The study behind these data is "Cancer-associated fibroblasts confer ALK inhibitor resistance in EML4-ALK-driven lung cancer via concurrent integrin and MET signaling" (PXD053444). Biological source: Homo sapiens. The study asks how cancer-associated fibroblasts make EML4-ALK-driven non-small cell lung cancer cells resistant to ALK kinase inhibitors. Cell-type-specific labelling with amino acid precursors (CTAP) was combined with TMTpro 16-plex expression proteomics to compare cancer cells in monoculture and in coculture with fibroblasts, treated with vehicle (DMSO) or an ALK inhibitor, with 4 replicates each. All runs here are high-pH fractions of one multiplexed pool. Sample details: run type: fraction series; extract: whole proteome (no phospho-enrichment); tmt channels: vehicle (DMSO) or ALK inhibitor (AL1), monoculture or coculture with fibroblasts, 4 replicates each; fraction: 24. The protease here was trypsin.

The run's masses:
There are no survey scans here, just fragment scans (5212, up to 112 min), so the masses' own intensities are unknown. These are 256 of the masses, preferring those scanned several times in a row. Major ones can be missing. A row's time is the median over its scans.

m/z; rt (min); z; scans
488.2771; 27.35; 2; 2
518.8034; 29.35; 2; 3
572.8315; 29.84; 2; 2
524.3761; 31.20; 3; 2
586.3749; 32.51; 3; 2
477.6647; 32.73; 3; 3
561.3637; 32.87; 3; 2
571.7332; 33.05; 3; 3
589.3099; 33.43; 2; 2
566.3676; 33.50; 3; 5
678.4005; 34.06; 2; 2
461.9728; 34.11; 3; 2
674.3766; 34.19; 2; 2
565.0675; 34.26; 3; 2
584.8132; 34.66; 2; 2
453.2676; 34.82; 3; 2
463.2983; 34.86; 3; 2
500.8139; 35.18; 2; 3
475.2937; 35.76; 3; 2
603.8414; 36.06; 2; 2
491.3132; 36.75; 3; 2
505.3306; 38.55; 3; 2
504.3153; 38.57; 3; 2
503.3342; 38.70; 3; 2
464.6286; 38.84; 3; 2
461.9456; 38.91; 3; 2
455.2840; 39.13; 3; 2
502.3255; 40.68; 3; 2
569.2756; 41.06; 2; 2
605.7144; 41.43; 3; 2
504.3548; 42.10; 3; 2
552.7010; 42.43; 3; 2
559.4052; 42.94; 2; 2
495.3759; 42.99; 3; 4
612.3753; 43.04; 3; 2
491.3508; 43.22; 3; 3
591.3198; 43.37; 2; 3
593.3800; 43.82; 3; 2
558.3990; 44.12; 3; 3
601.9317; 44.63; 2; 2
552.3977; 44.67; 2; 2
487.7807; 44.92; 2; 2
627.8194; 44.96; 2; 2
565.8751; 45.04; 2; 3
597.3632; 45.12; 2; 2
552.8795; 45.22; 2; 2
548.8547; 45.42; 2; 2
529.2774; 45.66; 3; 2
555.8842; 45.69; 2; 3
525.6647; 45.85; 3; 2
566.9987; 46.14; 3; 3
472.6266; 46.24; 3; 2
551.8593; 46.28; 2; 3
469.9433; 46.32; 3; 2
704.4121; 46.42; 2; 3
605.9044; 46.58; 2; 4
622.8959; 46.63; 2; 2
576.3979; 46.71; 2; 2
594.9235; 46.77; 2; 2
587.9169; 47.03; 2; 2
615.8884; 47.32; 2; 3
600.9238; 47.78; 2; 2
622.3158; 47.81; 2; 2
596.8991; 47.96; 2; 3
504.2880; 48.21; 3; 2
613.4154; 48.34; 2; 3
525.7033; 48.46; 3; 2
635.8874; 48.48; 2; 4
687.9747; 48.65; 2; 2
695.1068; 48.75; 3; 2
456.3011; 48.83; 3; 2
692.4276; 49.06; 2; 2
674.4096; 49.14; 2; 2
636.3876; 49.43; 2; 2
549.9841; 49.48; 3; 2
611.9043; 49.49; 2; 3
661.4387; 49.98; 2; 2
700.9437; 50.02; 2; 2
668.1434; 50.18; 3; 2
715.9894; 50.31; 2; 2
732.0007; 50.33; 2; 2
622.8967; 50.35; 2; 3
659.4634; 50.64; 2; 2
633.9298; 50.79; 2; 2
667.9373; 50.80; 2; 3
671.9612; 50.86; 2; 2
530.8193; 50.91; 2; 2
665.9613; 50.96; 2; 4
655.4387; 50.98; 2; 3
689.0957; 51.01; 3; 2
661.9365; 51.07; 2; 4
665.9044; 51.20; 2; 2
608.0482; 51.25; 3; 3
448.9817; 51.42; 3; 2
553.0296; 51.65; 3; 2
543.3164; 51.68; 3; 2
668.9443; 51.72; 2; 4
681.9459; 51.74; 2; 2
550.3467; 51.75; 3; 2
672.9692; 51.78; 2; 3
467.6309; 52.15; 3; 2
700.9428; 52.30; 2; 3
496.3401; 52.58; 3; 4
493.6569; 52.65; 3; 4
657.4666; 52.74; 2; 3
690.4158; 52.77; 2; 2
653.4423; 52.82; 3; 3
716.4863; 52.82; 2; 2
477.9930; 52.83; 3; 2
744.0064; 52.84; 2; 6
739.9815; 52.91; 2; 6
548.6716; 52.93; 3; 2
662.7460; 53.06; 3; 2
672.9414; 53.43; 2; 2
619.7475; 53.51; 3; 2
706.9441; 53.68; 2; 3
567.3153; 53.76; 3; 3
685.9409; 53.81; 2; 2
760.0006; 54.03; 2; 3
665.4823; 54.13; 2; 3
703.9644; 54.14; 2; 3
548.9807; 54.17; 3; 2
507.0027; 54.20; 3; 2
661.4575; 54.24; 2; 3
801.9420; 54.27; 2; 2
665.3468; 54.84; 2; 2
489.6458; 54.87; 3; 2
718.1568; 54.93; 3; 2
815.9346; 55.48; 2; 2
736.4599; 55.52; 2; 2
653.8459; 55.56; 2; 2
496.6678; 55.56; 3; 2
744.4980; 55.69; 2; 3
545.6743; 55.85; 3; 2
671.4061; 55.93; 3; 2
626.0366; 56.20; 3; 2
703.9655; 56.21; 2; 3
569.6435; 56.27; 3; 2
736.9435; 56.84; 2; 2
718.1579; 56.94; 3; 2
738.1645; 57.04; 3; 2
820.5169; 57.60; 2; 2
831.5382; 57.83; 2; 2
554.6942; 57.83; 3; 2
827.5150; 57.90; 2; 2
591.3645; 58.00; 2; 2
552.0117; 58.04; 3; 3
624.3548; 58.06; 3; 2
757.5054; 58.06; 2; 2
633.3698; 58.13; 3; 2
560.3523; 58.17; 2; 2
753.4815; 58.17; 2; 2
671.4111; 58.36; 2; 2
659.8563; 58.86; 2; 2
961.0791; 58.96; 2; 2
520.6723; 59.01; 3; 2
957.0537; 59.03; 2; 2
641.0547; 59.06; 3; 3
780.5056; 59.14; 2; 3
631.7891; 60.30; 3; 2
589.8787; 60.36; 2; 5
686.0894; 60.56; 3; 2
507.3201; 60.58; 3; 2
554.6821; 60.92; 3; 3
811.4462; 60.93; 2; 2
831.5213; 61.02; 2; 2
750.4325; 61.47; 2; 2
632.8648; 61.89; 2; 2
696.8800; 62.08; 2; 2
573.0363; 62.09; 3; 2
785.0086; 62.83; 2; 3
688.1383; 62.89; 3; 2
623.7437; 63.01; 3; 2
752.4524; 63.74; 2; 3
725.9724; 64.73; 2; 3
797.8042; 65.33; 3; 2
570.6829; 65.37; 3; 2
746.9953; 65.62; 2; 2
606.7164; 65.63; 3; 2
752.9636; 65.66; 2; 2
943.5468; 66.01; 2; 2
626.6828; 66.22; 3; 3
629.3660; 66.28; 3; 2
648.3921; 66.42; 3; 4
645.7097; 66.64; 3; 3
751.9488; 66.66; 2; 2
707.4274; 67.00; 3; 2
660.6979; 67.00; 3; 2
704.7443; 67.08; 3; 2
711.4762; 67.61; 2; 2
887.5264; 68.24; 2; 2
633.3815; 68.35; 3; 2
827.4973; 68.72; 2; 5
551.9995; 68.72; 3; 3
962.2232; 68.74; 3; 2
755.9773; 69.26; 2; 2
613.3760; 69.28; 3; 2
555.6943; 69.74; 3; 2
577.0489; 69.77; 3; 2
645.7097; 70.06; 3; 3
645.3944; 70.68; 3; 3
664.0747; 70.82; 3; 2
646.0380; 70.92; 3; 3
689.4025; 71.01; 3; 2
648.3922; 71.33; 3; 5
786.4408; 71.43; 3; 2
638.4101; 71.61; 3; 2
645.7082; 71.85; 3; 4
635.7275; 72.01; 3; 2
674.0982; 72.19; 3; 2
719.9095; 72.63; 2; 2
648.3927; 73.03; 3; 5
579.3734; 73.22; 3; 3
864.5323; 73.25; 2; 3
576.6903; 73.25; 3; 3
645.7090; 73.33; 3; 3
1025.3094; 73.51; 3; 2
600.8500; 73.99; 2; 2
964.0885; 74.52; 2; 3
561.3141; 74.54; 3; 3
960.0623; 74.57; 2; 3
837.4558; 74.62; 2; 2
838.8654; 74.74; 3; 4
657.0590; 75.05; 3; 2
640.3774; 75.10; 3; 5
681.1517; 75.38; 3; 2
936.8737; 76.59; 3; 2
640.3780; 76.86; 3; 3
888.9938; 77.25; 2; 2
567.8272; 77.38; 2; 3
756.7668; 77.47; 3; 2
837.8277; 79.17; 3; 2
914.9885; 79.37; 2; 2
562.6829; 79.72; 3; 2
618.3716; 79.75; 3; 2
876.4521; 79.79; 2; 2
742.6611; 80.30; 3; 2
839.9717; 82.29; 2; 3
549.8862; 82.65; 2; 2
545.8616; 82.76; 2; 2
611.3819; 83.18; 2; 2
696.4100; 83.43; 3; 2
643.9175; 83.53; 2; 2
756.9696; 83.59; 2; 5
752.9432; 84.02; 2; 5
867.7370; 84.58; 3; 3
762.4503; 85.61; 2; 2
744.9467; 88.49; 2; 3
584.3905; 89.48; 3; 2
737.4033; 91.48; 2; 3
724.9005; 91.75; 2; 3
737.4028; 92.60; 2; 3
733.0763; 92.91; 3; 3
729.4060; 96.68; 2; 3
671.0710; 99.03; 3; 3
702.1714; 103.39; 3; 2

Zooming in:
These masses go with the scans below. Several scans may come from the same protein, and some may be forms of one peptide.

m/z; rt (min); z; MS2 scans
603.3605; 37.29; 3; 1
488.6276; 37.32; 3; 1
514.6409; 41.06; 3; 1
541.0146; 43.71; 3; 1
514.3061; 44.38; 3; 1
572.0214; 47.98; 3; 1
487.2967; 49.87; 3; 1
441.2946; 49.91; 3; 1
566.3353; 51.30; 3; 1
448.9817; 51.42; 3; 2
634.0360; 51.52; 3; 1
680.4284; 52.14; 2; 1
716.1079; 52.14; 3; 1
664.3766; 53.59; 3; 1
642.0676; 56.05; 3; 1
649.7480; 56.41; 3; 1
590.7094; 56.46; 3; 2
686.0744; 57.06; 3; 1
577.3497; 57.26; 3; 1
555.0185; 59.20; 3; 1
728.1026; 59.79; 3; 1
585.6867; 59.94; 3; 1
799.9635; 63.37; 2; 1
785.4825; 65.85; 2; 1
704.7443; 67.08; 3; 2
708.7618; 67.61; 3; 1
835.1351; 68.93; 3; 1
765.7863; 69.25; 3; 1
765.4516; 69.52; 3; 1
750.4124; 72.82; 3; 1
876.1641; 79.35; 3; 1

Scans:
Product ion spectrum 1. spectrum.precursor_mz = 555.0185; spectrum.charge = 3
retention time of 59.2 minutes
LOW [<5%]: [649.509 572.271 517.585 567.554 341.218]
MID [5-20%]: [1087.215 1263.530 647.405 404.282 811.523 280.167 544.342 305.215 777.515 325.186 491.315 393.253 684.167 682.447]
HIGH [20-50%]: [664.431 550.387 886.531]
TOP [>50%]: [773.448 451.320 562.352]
Potential peptides: {"[TMTpro]-VSAPNLLNVK[TMTpro]": "high, 99%"}
Matched peaks: y1 451.320, y2 550.387, y3 664.431, y4 777.515, b1 404.282, b2 491.315, b3 562.352, b5 773.448, b6 886.531, y3-NH3 647.405, b3-H2O 544.342, internal PNL 325.186, internal NLL 341.218, whole tag 305.215

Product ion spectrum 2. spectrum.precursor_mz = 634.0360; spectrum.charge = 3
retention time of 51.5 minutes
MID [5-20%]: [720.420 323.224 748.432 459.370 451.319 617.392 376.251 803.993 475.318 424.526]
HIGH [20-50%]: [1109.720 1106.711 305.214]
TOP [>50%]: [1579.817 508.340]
Potential peptides: {"[TMTpro]-AQLMLRYPDGK[TMTpro]": "high, 99%"}
Matched peaks: y1 451.319, y2 508.340, y4 720.420, b1 376.251, b3 617.392, b4 748.432, whole tag 305.214

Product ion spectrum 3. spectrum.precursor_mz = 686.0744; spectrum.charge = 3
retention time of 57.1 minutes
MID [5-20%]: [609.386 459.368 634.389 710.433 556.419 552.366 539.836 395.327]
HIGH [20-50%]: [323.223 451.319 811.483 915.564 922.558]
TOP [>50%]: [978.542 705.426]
Potential peptides: {"[TMTpro]-VMVAPISGSVTTGTK[TMTpro]": "fairly high, 90%"}
Matched peaks: y1 451.319, y2 552.366, y3 609.386, y4 710.433, y5 811.483, b3 634.389, b4 705.426, b6 915.564

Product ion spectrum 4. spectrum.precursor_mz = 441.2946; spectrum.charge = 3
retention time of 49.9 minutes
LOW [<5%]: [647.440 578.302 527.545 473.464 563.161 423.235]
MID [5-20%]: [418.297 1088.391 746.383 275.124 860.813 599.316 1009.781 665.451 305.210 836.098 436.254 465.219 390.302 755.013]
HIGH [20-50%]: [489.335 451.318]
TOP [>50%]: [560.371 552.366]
Potential peptides: {"[TMTpro]-IAAPLTK[TMTpro]": "low, 50%", "[TMTpro]-LAAPLTK[TMTpro]": "low, 50%"}
Matched peaks, assuming the first: y1 451.318, y2 552.366, y3 665.451, b1 418.297, b2 489.335, b3 560.371, y3-H2O 647.440, a1 390.302

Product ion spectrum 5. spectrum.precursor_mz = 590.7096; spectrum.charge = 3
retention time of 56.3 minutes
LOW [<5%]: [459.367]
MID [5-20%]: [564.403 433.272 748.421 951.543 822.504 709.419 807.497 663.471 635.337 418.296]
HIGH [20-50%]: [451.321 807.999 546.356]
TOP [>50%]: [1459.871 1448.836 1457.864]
Potential peptides: {"[TMTpro]-QLYLERVLK[TMTpro]": "high, 99%"}
Matched peaks: y1 451.321, y2 564.403, y3 663.471, b1 433.272, b2 546.356, b3 709.419, b4 822.504, b5 951.543

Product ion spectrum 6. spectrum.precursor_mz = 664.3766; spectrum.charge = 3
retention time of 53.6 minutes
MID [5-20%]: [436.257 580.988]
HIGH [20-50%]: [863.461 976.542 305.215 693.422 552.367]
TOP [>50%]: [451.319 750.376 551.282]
Potential peptides: {"[TMTpro]-MDQAIIFC[Carbamidomethyl]RTK[TMTpro]": "high, 99%"}
Matched peaks: y1 451.319, y2 552.367, b1 436.257, b2 551.282, b4 750.376, b5 863.461, b6 976.542, whole tag 305.215

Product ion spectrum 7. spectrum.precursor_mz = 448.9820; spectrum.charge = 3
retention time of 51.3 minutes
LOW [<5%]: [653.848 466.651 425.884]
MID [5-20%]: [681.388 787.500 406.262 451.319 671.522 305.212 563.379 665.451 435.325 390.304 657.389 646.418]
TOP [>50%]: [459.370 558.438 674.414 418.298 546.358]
Potential peptides: none found

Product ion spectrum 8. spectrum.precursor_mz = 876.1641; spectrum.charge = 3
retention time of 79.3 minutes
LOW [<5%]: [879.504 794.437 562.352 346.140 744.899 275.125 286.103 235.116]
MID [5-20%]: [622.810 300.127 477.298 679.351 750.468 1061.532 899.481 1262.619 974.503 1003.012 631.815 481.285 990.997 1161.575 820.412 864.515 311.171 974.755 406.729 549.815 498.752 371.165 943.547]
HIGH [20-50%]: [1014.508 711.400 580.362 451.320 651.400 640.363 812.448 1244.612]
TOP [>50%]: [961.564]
Potential peptides: not identified

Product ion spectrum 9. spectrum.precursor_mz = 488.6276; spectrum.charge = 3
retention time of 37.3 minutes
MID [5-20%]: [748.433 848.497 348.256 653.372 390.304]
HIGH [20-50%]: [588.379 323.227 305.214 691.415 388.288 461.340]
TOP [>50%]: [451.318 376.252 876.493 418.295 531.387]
Potential peptides: {"[TMTpro]-LLC[Carbamidomethyl]GQHK[TMTpro]": "high, 99%"}
Matched peaks: y1 451.318, y2 588.379, b1 418.295, b2 531.387, b3 691.415, b4 748.433, b5 876.493, a1 390.304, a5 848.497, whole tag 305.214

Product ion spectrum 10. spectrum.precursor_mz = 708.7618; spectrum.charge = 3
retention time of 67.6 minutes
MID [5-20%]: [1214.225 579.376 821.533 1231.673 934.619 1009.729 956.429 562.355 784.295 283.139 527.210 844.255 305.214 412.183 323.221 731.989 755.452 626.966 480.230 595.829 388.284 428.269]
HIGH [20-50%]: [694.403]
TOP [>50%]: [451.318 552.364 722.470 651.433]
Potential peptides: {"[TMTpro]-RGIIEMADLVAVTK[TMTpro]": "fairly high, 90%"}
Matched peaks: y1 451.318, y2 552.364, y3 651.433, y4 722.470, y5 821.533, y6 934.619, b8(2+) 595.829, b5-H2O(2+) 428.269, whole tag 305.214

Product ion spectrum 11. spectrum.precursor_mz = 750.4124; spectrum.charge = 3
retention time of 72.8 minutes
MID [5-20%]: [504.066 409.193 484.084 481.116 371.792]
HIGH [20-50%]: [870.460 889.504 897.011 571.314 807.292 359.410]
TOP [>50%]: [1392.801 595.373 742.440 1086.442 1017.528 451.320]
Potential peptides: {"[TMTpro]-HEIGEFPVFFFGSK[TMTpro]": "high, 99%"}
Matched peaks: y1 451.320, y3 595.373, y4 742.440, y5 889.504, b2 571.314, b5 870.460, b6 1017.528

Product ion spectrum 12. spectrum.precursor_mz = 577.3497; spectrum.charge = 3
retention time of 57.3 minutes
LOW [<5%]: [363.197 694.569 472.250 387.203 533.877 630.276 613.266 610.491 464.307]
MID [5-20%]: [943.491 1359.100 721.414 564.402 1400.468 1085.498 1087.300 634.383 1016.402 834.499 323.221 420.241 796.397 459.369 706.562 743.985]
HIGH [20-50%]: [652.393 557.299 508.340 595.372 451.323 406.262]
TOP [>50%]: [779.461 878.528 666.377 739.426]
Potential peptides: {"[TMTpro]-TPYIVLSGSGK[TMTpro]": "high, 99%"}
Matched peaks: y1 451.323, y2 508.340, y3 595.372, y4 652.393, y5 739.426, b1 406.262, b3 666.377, b4 779.461, b5 878.528, y4-H2O 634.383, y5-H2O 721.414, y6-H2O 834.499

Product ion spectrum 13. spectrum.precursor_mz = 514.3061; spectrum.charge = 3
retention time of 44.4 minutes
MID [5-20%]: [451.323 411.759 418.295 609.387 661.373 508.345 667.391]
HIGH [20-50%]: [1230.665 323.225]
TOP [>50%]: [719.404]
Potential peptides: {"[TMTpro]-LWDGRTGK[TMTpro]": "fairly high, 85%"}
Matched peaks: y1 451.323, y2 508.345, y3 609.387, y5(2+) 411.759, b1 418.295, b3 719.404

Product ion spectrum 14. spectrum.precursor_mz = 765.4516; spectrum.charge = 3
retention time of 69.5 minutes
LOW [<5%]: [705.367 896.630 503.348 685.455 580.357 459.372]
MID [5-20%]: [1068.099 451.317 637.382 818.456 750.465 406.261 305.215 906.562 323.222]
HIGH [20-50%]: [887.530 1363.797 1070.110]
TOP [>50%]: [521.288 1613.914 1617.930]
Potential peptides: {"[TMTpro]-TDPSILGGMIVRIGEK[TMTpro]": "high, 99%"}
Matched peaks: y1 451.317, y2 580.357, y3 637.382, y4 750.465, y5 906.562, y10 1363.797, y14(2+) 887.530, b1 406.261, b2 521.288, b4 705.367, b5 818.456, whole tag 305.215

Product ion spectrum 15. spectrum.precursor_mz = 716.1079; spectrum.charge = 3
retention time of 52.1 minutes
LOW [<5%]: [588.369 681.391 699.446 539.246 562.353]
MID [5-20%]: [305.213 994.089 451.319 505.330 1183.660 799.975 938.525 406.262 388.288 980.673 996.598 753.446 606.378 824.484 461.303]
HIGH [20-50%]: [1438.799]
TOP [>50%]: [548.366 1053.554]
Potential peptides: {"[TMTpro]-TVTFANDLK[TMTpro]PK[TMTpro]": "high, 99%"}
Matched peaks: y1 451.319, y3 980.673, b1 406.262, b2 505.330, b3 606.378, b4 753.446, b5 824.484, b6 938.525, b7 1053.554, b9(2+) 799.975, b3-H2O 588.369, whole tag 305.213

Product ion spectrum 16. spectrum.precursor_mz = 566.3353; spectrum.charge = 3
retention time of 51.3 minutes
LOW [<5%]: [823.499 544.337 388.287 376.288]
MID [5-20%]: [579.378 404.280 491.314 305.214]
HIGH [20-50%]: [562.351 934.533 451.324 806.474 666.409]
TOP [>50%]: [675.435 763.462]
Potential peptides: {"[TMTpro]-VSALMQPSQK[TMTpro]": "high, 99%"}
Matched peaks: y1 451.324, y2 579.378, y3 666.409, y4 763.462, b1 404.280, b2 491.314, b3 562.351, b4 675.435, b5 806.474, b6 934.533, b3-H2O 544.337, a1 376.288, whole tag 305.214

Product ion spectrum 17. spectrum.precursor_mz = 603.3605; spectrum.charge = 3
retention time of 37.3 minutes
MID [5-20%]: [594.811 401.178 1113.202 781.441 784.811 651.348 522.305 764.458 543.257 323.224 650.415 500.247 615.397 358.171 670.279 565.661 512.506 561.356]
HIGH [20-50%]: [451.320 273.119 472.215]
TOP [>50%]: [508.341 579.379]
Potential peptides: unassigned

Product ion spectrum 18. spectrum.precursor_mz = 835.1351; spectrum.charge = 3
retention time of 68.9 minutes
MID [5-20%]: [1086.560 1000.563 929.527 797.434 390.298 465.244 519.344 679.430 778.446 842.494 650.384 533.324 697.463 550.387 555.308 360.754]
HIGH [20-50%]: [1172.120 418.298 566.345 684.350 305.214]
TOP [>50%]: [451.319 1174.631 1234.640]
Potential peptides: {"[TMTpro]-LTMQNLNDRLASYLDK[TMTpro]": "medium, 80%", "[TMTpro]-ITMQNLNDRLASYLDK[TMTpro]": "very low, 15%"}
Matched peaks, assuming the first: y1 451.319, y2 566.345, y3 679.430, y4 842.494, y5 929.527, y6 1000.563, b1 418.298, b2 519.344, b3 650.384, b4 778.446, b8 1234.640, a1 390.298, whole tag 305.214

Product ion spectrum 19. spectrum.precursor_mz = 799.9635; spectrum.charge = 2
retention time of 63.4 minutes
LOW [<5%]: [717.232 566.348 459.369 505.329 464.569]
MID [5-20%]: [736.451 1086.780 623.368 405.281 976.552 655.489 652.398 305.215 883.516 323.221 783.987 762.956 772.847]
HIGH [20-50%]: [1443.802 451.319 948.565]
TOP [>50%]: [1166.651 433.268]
Potential peptides: {"[TMTpro]-QPWFLGDK[TMTpro]": "high, 99%"}
Matched peaks: y1 451.319, y2 566.348, y3 623.368, y4 736.451, y5 883.516, y7 1166.651, b1 433.268, b5 976.552, a1 405.281, a5 948.565, whole tag 305.215

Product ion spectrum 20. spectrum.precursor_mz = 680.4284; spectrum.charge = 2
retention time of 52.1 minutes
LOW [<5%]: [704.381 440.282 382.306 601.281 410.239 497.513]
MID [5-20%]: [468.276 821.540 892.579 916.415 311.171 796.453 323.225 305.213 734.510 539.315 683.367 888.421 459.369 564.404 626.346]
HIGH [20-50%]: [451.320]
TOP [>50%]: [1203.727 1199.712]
Potential peptides: {"[TMTpro]-YASGLLK[TMTpro]": "high, 99%"}
Matched peaks: y1 451.320, y2 564.404, y4 734.510, y5 821.540, y6 892.579, b1 468.276, b2 539.315, b3 626.346, b4 683.367, b5 796.453, a1 440.282, whole tag 305.213

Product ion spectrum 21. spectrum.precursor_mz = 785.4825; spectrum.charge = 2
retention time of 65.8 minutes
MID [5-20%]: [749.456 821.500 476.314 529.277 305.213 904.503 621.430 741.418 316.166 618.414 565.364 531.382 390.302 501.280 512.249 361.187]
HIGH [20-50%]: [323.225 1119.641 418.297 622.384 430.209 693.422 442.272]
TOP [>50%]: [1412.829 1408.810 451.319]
Potential peptides: {"[TMTpro]-ILSMAEGIK[TMTpro]": "high, 99%"}
Matched peaks: y1 451.319, y3 621.430, y5 821.500, b1 418.297, b2 531.382, b3 618.414, b4 749.456, b8 1119.641, a1 390.302, whole tag 305.213

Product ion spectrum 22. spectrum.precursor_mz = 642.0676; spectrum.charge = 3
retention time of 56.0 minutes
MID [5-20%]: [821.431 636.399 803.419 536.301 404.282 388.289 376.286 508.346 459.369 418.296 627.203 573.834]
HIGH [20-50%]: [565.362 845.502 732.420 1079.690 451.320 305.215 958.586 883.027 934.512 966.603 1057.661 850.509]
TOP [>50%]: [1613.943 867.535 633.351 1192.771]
Potential peptides: {"[TMTpro]-VNDVLIVPYRK[TMTpro]": "high, 99%"}
Matched peaks: y1 451.320, y4 867.535, y5 966.603, y6 1079.690, y7 1192.771, b1 404.282, b3 633.351, b4 732.420, b5 845.502, b6 958.586, b7 1057.661, y4-NH3 850.509, a1 376.286, whole tag 305.215

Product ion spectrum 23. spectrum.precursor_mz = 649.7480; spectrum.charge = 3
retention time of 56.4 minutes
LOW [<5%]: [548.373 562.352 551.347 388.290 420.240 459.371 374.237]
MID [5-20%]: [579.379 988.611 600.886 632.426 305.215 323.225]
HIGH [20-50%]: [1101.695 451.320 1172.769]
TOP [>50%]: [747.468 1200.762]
Potential peptides: {"[TMTpro]-DRLSLVLVPAQK[TMTpro]": "high, 99%"}
Matched peaks: y1 451.320, y2 579.379, y4 747.468, y4(2+) 374.237, b1 420.240, b6 988.611, b7 1101.695, b7(2+) 551.347, b8 1200.762, b8(2+) 600.886, y2-NH3 562.352, a8 1172.769, whole tag 305.215

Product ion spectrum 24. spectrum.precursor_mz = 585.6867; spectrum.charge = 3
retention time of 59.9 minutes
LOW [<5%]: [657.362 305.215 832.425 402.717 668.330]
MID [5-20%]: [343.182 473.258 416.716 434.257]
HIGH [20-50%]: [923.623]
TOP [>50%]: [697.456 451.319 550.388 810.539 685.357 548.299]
Potential peptides: {"[TMTpro]-ENHFLIFVK[TMTpro]": "high, 99%"}
Matched peaks: y1 451.319, y2 550.388, y3 697.456, y4 810.539, y5 923.623, b1 434.257, b2 548.299, b3 685.357, b3(2+) 343.182, b4 832.425, b4(2+) 416.716, b5(2+) 473.258, b3-NH3 668.330, a3 657.362, whole tag 305.215

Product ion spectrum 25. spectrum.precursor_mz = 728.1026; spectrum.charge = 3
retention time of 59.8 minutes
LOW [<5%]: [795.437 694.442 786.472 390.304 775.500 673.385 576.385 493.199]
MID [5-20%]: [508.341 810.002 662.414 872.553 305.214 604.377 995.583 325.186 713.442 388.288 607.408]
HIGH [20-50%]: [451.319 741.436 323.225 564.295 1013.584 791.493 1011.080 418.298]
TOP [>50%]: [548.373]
Potential peptides: {"[TMTpro]-SGDARVALIGFPSVGK[TMTpro]": "fairly high, 90%"}
Matched peaks: y1 451.319, y2 508.341, y3 607.408, y4 694.442, y5 791.493, y7 995.583, y13(2+) 810.002, b3 564.295, whole tag 305.214

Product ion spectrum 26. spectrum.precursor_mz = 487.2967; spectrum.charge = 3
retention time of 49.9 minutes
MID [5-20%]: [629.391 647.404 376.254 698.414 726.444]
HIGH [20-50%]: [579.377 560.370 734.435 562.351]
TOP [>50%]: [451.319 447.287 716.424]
Potential peptides: {"[TMTpro]-AALSSFQK[TMTpro]": "high, 99%"}
Matched peaks: y1 451.319, y2 579.377, y3 726.444, b1 376.254, b2 447.287, b3 560.370, b4 647.404, b5 734.435, y2-NH3 562.351, b4-H2O 629.391, b5-H2O 716.424

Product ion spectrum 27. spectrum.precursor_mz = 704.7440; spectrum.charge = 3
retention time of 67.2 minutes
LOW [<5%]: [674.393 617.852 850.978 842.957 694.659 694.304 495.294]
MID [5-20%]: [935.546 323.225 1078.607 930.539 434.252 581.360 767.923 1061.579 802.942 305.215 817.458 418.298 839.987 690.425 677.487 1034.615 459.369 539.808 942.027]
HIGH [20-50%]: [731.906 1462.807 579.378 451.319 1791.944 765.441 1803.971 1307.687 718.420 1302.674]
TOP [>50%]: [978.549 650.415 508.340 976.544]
Potential peptides: {"[TMTpro]-EMRILMVGLDAAGK[TMTpro]": "high, 99%"}
Matched peaks: y1 451.319, y2 508.340, y3 579.378, y4 650.415, y5 765.441, y7 935.546, y8 1034.615, y13(2+) 839.987, b1 434.252, b6 1078.607, b6(2+) 539.808, b8(2+) 617.852, b9(2+) 674.393, b10 1462.807, b10(2+) 731.906, b12(2+) 802.942, b4-NH3 817.458, b5-NH3 930.539, b6-NH3 1061.579, whole tag 305.215

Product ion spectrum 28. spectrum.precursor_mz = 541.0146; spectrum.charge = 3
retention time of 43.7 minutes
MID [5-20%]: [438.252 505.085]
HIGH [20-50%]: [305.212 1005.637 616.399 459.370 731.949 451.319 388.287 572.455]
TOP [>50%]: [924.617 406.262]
Potential peptides: {"[TMTpro]-TPIPTSLRK[TMTpro]": "fairly high, 90%"}
Matched peaks: y1 451.319, y6 1005.637, b1 406.262, b3 616.399

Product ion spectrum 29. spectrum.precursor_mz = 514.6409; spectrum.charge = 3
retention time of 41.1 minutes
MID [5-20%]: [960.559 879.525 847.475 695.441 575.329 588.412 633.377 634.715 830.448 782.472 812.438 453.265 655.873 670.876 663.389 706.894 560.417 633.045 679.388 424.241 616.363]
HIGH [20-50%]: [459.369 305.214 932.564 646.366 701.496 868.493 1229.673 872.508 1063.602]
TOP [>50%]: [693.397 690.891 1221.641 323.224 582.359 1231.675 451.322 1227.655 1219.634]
Potential peptides: {"[TMTpro]-RMAPSIMK[TMTpro]": "high, 98%"}
Matched peaks: y1 451.322, y2 582.359, y3 695.441, y4 782.472, y5 879.525, b3 663.389, b5 847.475, b5(2+) 424.241, b6 960.559, b2-NH3 575.329, b3-NH3 646.366, b5-NH3 830.448, a6 932.564, whole tag 305.214

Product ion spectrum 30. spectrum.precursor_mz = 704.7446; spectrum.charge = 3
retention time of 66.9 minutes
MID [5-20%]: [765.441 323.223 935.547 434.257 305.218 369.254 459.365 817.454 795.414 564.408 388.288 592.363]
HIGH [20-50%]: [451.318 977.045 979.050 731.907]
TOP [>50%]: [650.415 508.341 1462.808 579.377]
Same precursor as scan 27 and at about the same time. The peaks in common include scan 27's b10, b10(2+), y1, y2, y3, y4, y5 and y7.
Potential peptides: {"[TMTpro]-EMRILMVGLDAAGK[TMTpro]": "high, 99%"}
Matched peaks: y1 451.318, y2 508.341, y3 579.377, y4 650.415, y5 765.441, y7 935.547, b1 434.257, b10 1462.808, b10(2+) 731.907, b4-NH3 817.454

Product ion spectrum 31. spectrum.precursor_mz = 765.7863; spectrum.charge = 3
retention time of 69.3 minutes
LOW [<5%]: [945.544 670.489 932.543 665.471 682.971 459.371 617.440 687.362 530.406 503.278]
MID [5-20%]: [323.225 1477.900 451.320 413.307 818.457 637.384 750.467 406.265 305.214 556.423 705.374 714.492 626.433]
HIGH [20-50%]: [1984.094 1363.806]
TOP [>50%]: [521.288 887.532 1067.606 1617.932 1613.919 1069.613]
Potential peptides: {"[TMTpro]-TDPSILGGMIVRIGEK[TMTpro] isolated at M+1": "high, 99%"}
Matched peaks: y1 451.320, y3 637.384, y4 750.467, y10 1363.806, y14(2+) 887.532, b1 406.265, b2 521.288, b4 705.374, b5 818.457, b2-H2O 503.278, b4-H2O 687.362, whole tag 305.214

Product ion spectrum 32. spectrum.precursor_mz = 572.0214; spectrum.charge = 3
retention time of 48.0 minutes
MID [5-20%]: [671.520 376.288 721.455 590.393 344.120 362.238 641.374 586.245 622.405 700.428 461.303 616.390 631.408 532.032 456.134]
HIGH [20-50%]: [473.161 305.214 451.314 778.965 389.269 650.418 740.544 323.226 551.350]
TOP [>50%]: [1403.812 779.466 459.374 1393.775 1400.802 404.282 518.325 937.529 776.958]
Potential peptides: {"[TMTpro]-VFVATDAVRK[TMTpro]": "high, 99%"}
Matched peaks: y4(2+) 389.269, b1 404.282, b2 551.350, b3 650.418, b4 721.455, b6 937.529, y2-NH3 590.393, a1 376.288, whole tag 305.214

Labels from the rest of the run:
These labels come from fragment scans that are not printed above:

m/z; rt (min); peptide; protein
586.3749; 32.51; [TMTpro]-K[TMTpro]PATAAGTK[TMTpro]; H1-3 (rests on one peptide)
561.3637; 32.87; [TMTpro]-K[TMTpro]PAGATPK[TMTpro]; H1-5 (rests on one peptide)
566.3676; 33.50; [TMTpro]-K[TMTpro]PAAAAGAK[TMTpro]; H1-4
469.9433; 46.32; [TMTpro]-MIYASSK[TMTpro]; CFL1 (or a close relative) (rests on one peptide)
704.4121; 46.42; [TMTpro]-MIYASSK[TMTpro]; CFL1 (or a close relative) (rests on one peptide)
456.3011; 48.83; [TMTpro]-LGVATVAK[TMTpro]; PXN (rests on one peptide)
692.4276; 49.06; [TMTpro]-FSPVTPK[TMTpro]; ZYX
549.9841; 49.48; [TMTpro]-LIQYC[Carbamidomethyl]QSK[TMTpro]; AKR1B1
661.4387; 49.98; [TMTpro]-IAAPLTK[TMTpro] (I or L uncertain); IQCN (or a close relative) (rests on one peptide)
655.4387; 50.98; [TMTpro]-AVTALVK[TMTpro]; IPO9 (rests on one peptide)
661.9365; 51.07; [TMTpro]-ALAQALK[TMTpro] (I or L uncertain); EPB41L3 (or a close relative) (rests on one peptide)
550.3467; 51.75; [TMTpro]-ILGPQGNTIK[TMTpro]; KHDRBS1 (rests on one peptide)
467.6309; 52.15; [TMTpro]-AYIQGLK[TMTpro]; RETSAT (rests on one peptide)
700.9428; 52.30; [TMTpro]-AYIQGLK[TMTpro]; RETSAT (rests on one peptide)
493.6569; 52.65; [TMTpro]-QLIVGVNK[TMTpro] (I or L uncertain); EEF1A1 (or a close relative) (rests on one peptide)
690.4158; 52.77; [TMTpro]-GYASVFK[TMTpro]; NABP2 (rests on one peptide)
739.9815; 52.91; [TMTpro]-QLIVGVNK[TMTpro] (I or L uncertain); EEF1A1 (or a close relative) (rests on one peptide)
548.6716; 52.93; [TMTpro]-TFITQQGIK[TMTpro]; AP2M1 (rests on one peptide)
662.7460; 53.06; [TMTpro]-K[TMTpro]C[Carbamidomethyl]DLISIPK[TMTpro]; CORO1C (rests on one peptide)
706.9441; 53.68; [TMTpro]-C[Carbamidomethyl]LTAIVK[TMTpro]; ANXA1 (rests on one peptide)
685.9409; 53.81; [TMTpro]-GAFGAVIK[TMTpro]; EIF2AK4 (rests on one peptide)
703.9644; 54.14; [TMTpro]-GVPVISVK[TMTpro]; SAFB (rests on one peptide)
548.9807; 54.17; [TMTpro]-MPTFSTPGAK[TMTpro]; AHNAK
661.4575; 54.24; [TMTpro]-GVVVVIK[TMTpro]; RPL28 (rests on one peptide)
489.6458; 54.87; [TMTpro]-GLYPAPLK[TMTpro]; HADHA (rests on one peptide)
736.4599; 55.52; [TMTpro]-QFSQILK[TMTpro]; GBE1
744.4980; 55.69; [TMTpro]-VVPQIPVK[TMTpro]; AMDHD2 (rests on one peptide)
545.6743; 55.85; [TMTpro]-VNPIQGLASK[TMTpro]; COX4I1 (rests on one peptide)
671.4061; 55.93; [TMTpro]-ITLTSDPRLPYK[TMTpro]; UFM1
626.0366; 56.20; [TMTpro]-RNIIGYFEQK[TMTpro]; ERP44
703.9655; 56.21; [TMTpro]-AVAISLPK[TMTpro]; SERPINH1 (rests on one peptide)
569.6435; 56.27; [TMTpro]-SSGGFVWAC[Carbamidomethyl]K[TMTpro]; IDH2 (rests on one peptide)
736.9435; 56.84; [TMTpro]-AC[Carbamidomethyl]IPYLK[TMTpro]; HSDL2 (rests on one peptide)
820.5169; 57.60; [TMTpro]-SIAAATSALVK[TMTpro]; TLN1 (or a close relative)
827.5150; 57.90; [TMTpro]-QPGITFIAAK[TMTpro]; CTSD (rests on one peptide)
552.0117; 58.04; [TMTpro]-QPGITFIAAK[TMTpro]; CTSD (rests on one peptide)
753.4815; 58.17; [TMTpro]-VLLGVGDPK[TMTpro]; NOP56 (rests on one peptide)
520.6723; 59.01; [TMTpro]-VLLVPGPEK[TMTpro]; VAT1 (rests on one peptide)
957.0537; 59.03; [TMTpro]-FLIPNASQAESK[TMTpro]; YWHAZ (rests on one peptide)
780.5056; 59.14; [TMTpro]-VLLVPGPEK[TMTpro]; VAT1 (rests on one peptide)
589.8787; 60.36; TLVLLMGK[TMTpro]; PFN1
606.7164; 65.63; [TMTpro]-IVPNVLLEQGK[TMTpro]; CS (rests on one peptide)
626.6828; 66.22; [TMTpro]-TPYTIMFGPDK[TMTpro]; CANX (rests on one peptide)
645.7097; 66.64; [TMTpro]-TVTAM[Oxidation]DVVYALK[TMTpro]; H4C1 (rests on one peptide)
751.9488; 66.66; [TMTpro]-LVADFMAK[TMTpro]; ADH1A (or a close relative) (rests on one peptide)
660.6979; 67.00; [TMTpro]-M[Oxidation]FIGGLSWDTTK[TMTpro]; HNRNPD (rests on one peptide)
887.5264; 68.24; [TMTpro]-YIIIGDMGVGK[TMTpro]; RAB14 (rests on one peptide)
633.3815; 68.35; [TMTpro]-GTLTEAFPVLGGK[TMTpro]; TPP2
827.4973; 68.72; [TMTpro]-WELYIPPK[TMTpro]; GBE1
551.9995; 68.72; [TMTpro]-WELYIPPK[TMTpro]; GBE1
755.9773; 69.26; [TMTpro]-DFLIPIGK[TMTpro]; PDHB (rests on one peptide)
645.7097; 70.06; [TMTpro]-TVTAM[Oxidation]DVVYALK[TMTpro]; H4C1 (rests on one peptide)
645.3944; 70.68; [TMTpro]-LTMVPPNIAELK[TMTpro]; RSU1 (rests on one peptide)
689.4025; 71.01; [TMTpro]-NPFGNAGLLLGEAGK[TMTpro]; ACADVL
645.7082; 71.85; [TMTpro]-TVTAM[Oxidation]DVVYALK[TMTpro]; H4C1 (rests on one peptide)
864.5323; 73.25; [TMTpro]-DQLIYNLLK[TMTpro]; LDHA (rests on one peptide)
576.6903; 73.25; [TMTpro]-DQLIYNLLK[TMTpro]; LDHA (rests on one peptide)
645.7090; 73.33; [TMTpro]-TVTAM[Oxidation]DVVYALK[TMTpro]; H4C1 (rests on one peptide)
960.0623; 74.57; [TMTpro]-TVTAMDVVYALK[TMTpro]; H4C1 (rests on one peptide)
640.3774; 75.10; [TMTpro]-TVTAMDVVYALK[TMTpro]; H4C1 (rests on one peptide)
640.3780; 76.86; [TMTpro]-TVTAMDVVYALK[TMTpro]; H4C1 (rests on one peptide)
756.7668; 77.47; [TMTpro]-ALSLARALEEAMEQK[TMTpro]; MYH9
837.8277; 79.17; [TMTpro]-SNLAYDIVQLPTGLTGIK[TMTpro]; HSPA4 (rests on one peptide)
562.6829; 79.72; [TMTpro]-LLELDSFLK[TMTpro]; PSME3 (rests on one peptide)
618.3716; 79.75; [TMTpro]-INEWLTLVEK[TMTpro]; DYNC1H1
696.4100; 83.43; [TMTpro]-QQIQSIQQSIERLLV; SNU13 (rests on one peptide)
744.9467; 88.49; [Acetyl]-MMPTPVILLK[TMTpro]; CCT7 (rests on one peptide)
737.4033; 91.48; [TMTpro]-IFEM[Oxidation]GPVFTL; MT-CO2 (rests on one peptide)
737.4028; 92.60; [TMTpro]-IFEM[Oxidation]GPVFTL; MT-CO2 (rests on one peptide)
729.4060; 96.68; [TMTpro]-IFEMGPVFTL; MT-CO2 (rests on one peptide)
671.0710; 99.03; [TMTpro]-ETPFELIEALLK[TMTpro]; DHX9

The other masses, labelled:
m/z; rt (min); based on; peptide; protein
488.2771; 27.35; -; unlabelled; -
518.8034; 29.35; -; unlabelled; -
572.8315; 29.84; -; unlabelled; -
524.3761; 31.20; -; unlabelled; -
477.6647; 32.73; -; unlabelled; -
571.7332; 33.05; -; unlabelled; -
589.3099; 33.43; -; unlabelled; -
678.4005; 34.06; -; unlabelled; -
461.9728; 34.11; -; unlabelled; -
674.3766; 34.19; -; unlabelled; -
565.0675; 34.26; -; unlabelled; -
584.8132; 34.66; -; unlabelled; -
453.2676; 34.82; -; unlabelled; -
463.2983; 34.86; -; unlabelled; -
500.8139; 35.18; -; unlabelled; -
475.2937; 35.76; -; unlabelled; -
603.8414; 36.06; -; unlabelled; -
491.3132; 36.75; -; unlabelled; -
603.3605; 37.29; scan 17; unlabelled; -
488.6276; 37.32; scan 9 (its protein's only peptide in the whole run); [TMTpro]-LLC[Carbamidomethyl]GQHK[TMTpro]; NFXL1 (rests on one peptide)
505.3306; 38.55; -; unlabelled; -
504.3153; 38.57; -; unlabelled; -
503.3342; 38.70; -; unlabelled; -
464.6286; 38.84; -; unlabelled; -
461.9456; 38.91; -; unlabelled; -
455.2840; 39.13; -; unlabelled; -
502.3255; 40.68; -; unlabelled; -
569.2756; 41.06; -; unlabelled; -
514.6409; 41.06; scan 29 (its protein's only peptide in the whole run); [TMTpro]-RMAPSIMK[TMTpro]; SDCBP (rests on one peptide)
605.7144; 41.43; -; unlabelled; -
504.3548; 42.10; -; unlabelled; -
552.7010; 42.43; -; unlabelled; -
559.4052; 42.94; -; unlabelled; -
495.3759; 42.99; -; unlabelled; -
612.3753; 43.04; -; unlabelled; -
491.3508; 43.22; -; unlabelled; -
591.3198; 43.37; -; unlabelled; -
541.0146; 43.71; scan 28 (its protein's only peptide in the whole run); [TMTpro]-TPIPTSLRK[TMTpro]; MRPL14 (rests on one peptide)
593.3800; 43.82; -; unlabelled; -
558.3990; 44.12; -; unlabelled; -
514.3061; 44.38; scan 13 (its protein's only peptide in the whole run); [TMTpro]-LWDGRTGK[TMTpro]; NLE1 (rests on one peptide)
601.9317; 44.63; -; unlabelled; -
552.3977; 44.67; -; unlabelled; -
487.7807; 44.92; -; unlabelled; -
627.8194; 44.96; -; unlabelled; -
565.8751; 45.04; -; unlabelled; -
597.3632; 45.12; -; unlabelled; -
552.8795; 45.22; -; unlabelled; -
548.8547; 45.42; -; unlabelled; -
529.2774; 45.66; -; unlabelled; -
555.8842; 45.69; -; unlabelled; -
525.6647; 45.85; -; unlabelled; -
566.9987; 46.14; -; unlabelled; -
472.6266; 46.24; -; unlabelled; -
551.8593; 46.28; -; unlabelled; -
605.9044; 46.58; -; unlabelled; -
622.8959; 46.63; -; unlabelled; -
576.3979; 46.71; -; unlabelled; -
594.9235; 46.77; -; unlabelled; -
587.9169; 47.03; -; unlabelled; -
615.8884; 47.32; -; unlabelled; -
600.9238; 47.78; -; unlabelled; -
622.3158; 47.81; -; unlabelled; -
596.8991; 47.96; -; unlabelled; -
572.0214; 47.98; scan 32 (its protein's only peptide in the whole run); [TMTpro]-VFVATDAVRK[TMTpro]; POFUT2 (rests on one peptide)
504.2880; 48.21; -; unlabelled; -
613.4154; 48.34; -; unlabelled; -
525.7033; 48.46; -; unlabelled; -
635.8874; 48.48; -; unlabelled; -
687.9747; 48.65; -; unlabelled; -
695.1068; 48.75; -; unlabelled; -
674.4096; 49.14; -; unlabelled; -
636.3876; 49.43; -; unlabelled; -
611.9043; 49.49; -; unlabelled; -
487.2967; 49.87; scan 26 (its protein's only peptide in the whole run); [TMTpro]-AALSSFQK[TMTpro]; COPS2 (rests on one peptide)
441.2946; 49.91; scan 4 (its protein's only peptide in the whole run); [TMTpro]-IAAPLTK[TMTpro] (I or L uncertain); IQCN (or a close relative) (rests on one peptide)
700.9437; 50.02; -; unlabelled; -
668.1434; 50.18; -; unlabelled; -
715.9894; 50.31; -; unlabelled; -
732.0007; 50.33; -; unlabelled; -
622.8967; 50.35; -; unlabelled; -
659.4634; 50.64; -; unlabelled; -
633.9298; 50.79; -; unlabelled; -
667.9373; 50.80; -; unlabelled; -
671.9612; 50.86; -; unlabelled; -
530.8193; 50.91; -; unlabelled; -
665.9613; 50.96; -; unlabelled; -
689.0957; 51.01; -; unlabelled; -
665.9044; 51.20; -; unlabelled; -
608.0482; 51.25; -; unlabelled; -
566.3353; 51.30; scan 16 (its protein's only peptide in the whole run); [TMTpro]-VSALMQPSQK[TMTpro]; TNS3 (rests on one peptide)
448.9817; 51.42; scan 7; unlabelled; -
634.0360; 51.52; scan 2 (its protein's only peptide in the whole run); [TMTpro]-AQLMLRYPDGK[TMTpro]; UBXN7 (rests on one peptide)
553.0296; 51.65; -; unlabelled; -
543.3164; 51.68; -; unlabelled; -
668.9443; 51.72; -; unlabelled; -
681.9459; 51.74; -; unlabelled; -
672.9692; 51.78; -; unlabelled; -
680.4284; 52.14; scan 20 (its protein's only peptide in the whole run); [TMTpro]-YASGLLK[TMTpro]; DVL2 (rests on one peptide)
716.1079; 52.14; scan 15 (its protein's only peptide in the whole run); [TMTpro]-TVTFANDLK[TMTpro]PK[TMTpro]; IKBIP (rests on one peptide)
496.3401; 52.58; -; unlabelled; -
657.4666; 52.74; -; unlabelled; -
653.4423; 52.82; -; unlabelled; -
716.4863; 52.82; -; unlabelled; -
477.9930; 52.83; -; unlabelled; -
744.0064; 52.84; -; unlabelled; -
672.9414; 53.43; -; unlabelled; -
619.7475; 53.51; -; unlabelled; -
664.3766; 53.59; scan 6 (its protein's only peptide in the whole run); [TMTpro]-MDQAIIFC[Carbamidomethyl]RTK[TMTpro]; DDX1 (rests on one peptide)
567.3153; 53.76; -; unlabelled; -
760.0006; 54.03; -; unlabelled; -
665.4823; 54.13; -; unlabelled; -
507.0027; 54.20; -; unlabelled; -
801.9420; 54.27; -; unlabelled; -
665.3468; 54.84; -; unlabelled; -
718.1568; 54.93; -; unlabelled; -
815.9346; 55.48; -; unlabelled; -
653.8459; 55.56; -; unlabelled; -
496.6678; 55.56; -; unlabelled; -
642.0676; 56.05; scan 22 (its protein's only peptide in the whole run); [TMTpro]-VNDVLIVPYRK[TMTpro]; ZNF638 (rests on one peptide)
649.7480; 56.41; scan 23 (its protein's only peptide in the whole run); [TMTpro]-DRLSLVLVPAQK[TMTpro]; CDCP1 (rests on one peptide)
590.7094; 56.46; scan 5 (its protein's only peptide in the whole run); [TMTpro]-QLYLERVLK[TMTpro]; ACTR2 (rests on one peptide)
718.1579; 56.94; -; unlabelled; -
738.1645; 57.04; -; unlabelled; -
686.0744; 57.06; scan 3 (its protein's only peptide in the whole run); [TMTpro]-VMVAPISGSVTTGTK[TMTpro]; BPTF (rests on one peptide)
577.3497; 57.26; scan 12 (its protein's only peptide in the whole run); [TMTpro]-TPYIVLSGSGK[TMTpro]; SART1 (rests on one peptide)
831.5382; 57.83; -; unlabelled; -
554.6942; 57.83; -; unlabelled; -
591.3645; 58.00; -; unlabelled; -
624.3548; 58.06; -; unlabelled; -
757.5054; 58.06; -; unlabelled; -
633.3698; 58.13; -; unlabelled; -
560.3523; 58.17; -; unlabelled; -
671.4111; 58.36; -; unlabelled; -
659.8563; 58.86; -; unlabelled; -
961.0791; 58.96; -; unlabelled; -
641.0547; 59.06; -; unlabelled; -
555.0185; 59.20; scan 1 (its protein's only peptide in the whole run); [TMTpro]-VSAPNLLNVK[TMTpro]; NEMF (rests on one peptide)
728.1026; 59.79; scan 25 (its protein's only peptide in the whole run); [TMTpro]-SGDARVALIGFPSVGK[TMTpro]; DRG2 (rests on one peptide)
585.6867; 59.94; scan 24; [TMTpro]-ENHFLIFVK[TMTpro]; SLFN5
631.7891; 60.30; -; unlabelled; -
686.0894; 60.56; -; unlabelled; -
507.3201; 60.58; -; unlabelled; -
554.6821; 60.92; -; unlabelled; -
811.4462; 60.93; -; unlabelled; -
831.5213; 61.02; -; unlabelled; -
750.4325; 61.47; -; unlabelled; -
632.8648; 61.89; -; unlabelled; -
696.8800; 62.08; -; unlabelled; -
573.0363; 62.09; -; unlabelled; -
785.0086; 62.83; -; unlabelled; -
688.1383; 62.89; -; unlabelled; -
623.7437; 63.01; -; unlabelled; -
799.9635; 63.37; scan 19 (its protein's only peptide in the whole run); [TMTpro]-QPWFLGDK[TMTpro]; GSTM2 (rests on one peptide)
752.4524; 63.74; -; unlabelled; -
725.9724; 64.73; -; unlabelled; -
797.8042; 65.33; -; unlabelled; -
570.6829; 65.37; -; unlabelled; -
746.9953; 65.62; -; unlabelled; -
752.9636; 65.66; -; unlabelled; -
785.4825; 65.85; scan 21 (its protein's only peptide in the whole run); [TMTpro]-ILSMAEGIK[TMTpro]; CDKN2AIP (rests on one peptide)
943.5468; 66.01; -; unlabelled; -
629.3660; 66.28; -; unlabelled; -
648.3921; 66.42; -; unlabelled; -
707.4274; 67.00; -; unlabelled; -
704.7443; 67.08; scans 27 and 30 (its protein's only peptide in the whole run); [TMTpro]-EMRILMVGLDAAGK[TMTpro]; ARF1 (or a close relative) (rests on one peptide)
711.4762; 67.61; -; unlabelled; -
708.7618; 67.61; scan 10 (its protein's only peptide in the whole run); [TMTpro]-RGIIEMADLVAVTK[TMTpro]; MMAA (rests on one peptide)
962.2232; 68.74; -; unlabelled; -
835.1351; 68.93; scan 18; [TMTpro]-LTMQNLNDRLASYLDK[TMTpro] (I or L uncertain); KRT19 (or a close relative)
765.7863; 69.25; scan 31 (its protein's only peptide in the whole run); [TMTpro]-TDPSILGGMIVRIGEK[TMTpro] isolated at M+1; ATP5PO (rests on one peptide)
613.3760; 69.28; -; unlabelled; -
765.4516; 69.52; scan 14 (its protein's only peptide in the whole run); [TMTpro]-TDPSILGGMIVRIGEK[TMTpro]; ATP5PO (rests on one peptide)
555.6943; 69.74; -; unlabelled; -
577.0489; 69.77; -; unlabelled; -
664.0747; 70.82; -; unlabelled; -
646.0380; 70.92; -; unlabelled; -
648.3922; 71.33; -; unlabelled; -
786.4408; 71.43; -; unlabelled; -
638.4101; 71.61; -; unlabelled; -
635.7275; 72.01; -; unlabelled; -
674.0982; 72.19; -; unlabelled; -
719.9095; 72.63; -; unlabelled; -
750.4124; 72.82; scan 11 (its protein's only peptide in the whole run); [TMTpro]-HEIGEFPVFFFGSK[TMTpro]; NSD2 (rests on one peptide)
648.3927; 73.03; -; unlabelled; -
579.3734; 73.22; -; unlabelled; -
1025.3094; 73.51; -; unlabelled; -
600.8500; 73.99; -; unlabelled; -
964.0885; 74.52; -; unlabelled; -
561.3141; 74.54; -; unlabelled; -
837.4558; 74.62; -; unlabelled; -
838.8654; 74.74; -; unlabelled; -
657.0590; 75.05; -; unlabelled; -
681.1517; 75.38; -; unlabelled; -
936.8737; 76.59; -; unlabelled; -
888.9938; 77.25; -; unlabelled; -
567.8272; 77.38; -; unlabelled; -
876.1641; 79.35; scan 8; unlabelled; -
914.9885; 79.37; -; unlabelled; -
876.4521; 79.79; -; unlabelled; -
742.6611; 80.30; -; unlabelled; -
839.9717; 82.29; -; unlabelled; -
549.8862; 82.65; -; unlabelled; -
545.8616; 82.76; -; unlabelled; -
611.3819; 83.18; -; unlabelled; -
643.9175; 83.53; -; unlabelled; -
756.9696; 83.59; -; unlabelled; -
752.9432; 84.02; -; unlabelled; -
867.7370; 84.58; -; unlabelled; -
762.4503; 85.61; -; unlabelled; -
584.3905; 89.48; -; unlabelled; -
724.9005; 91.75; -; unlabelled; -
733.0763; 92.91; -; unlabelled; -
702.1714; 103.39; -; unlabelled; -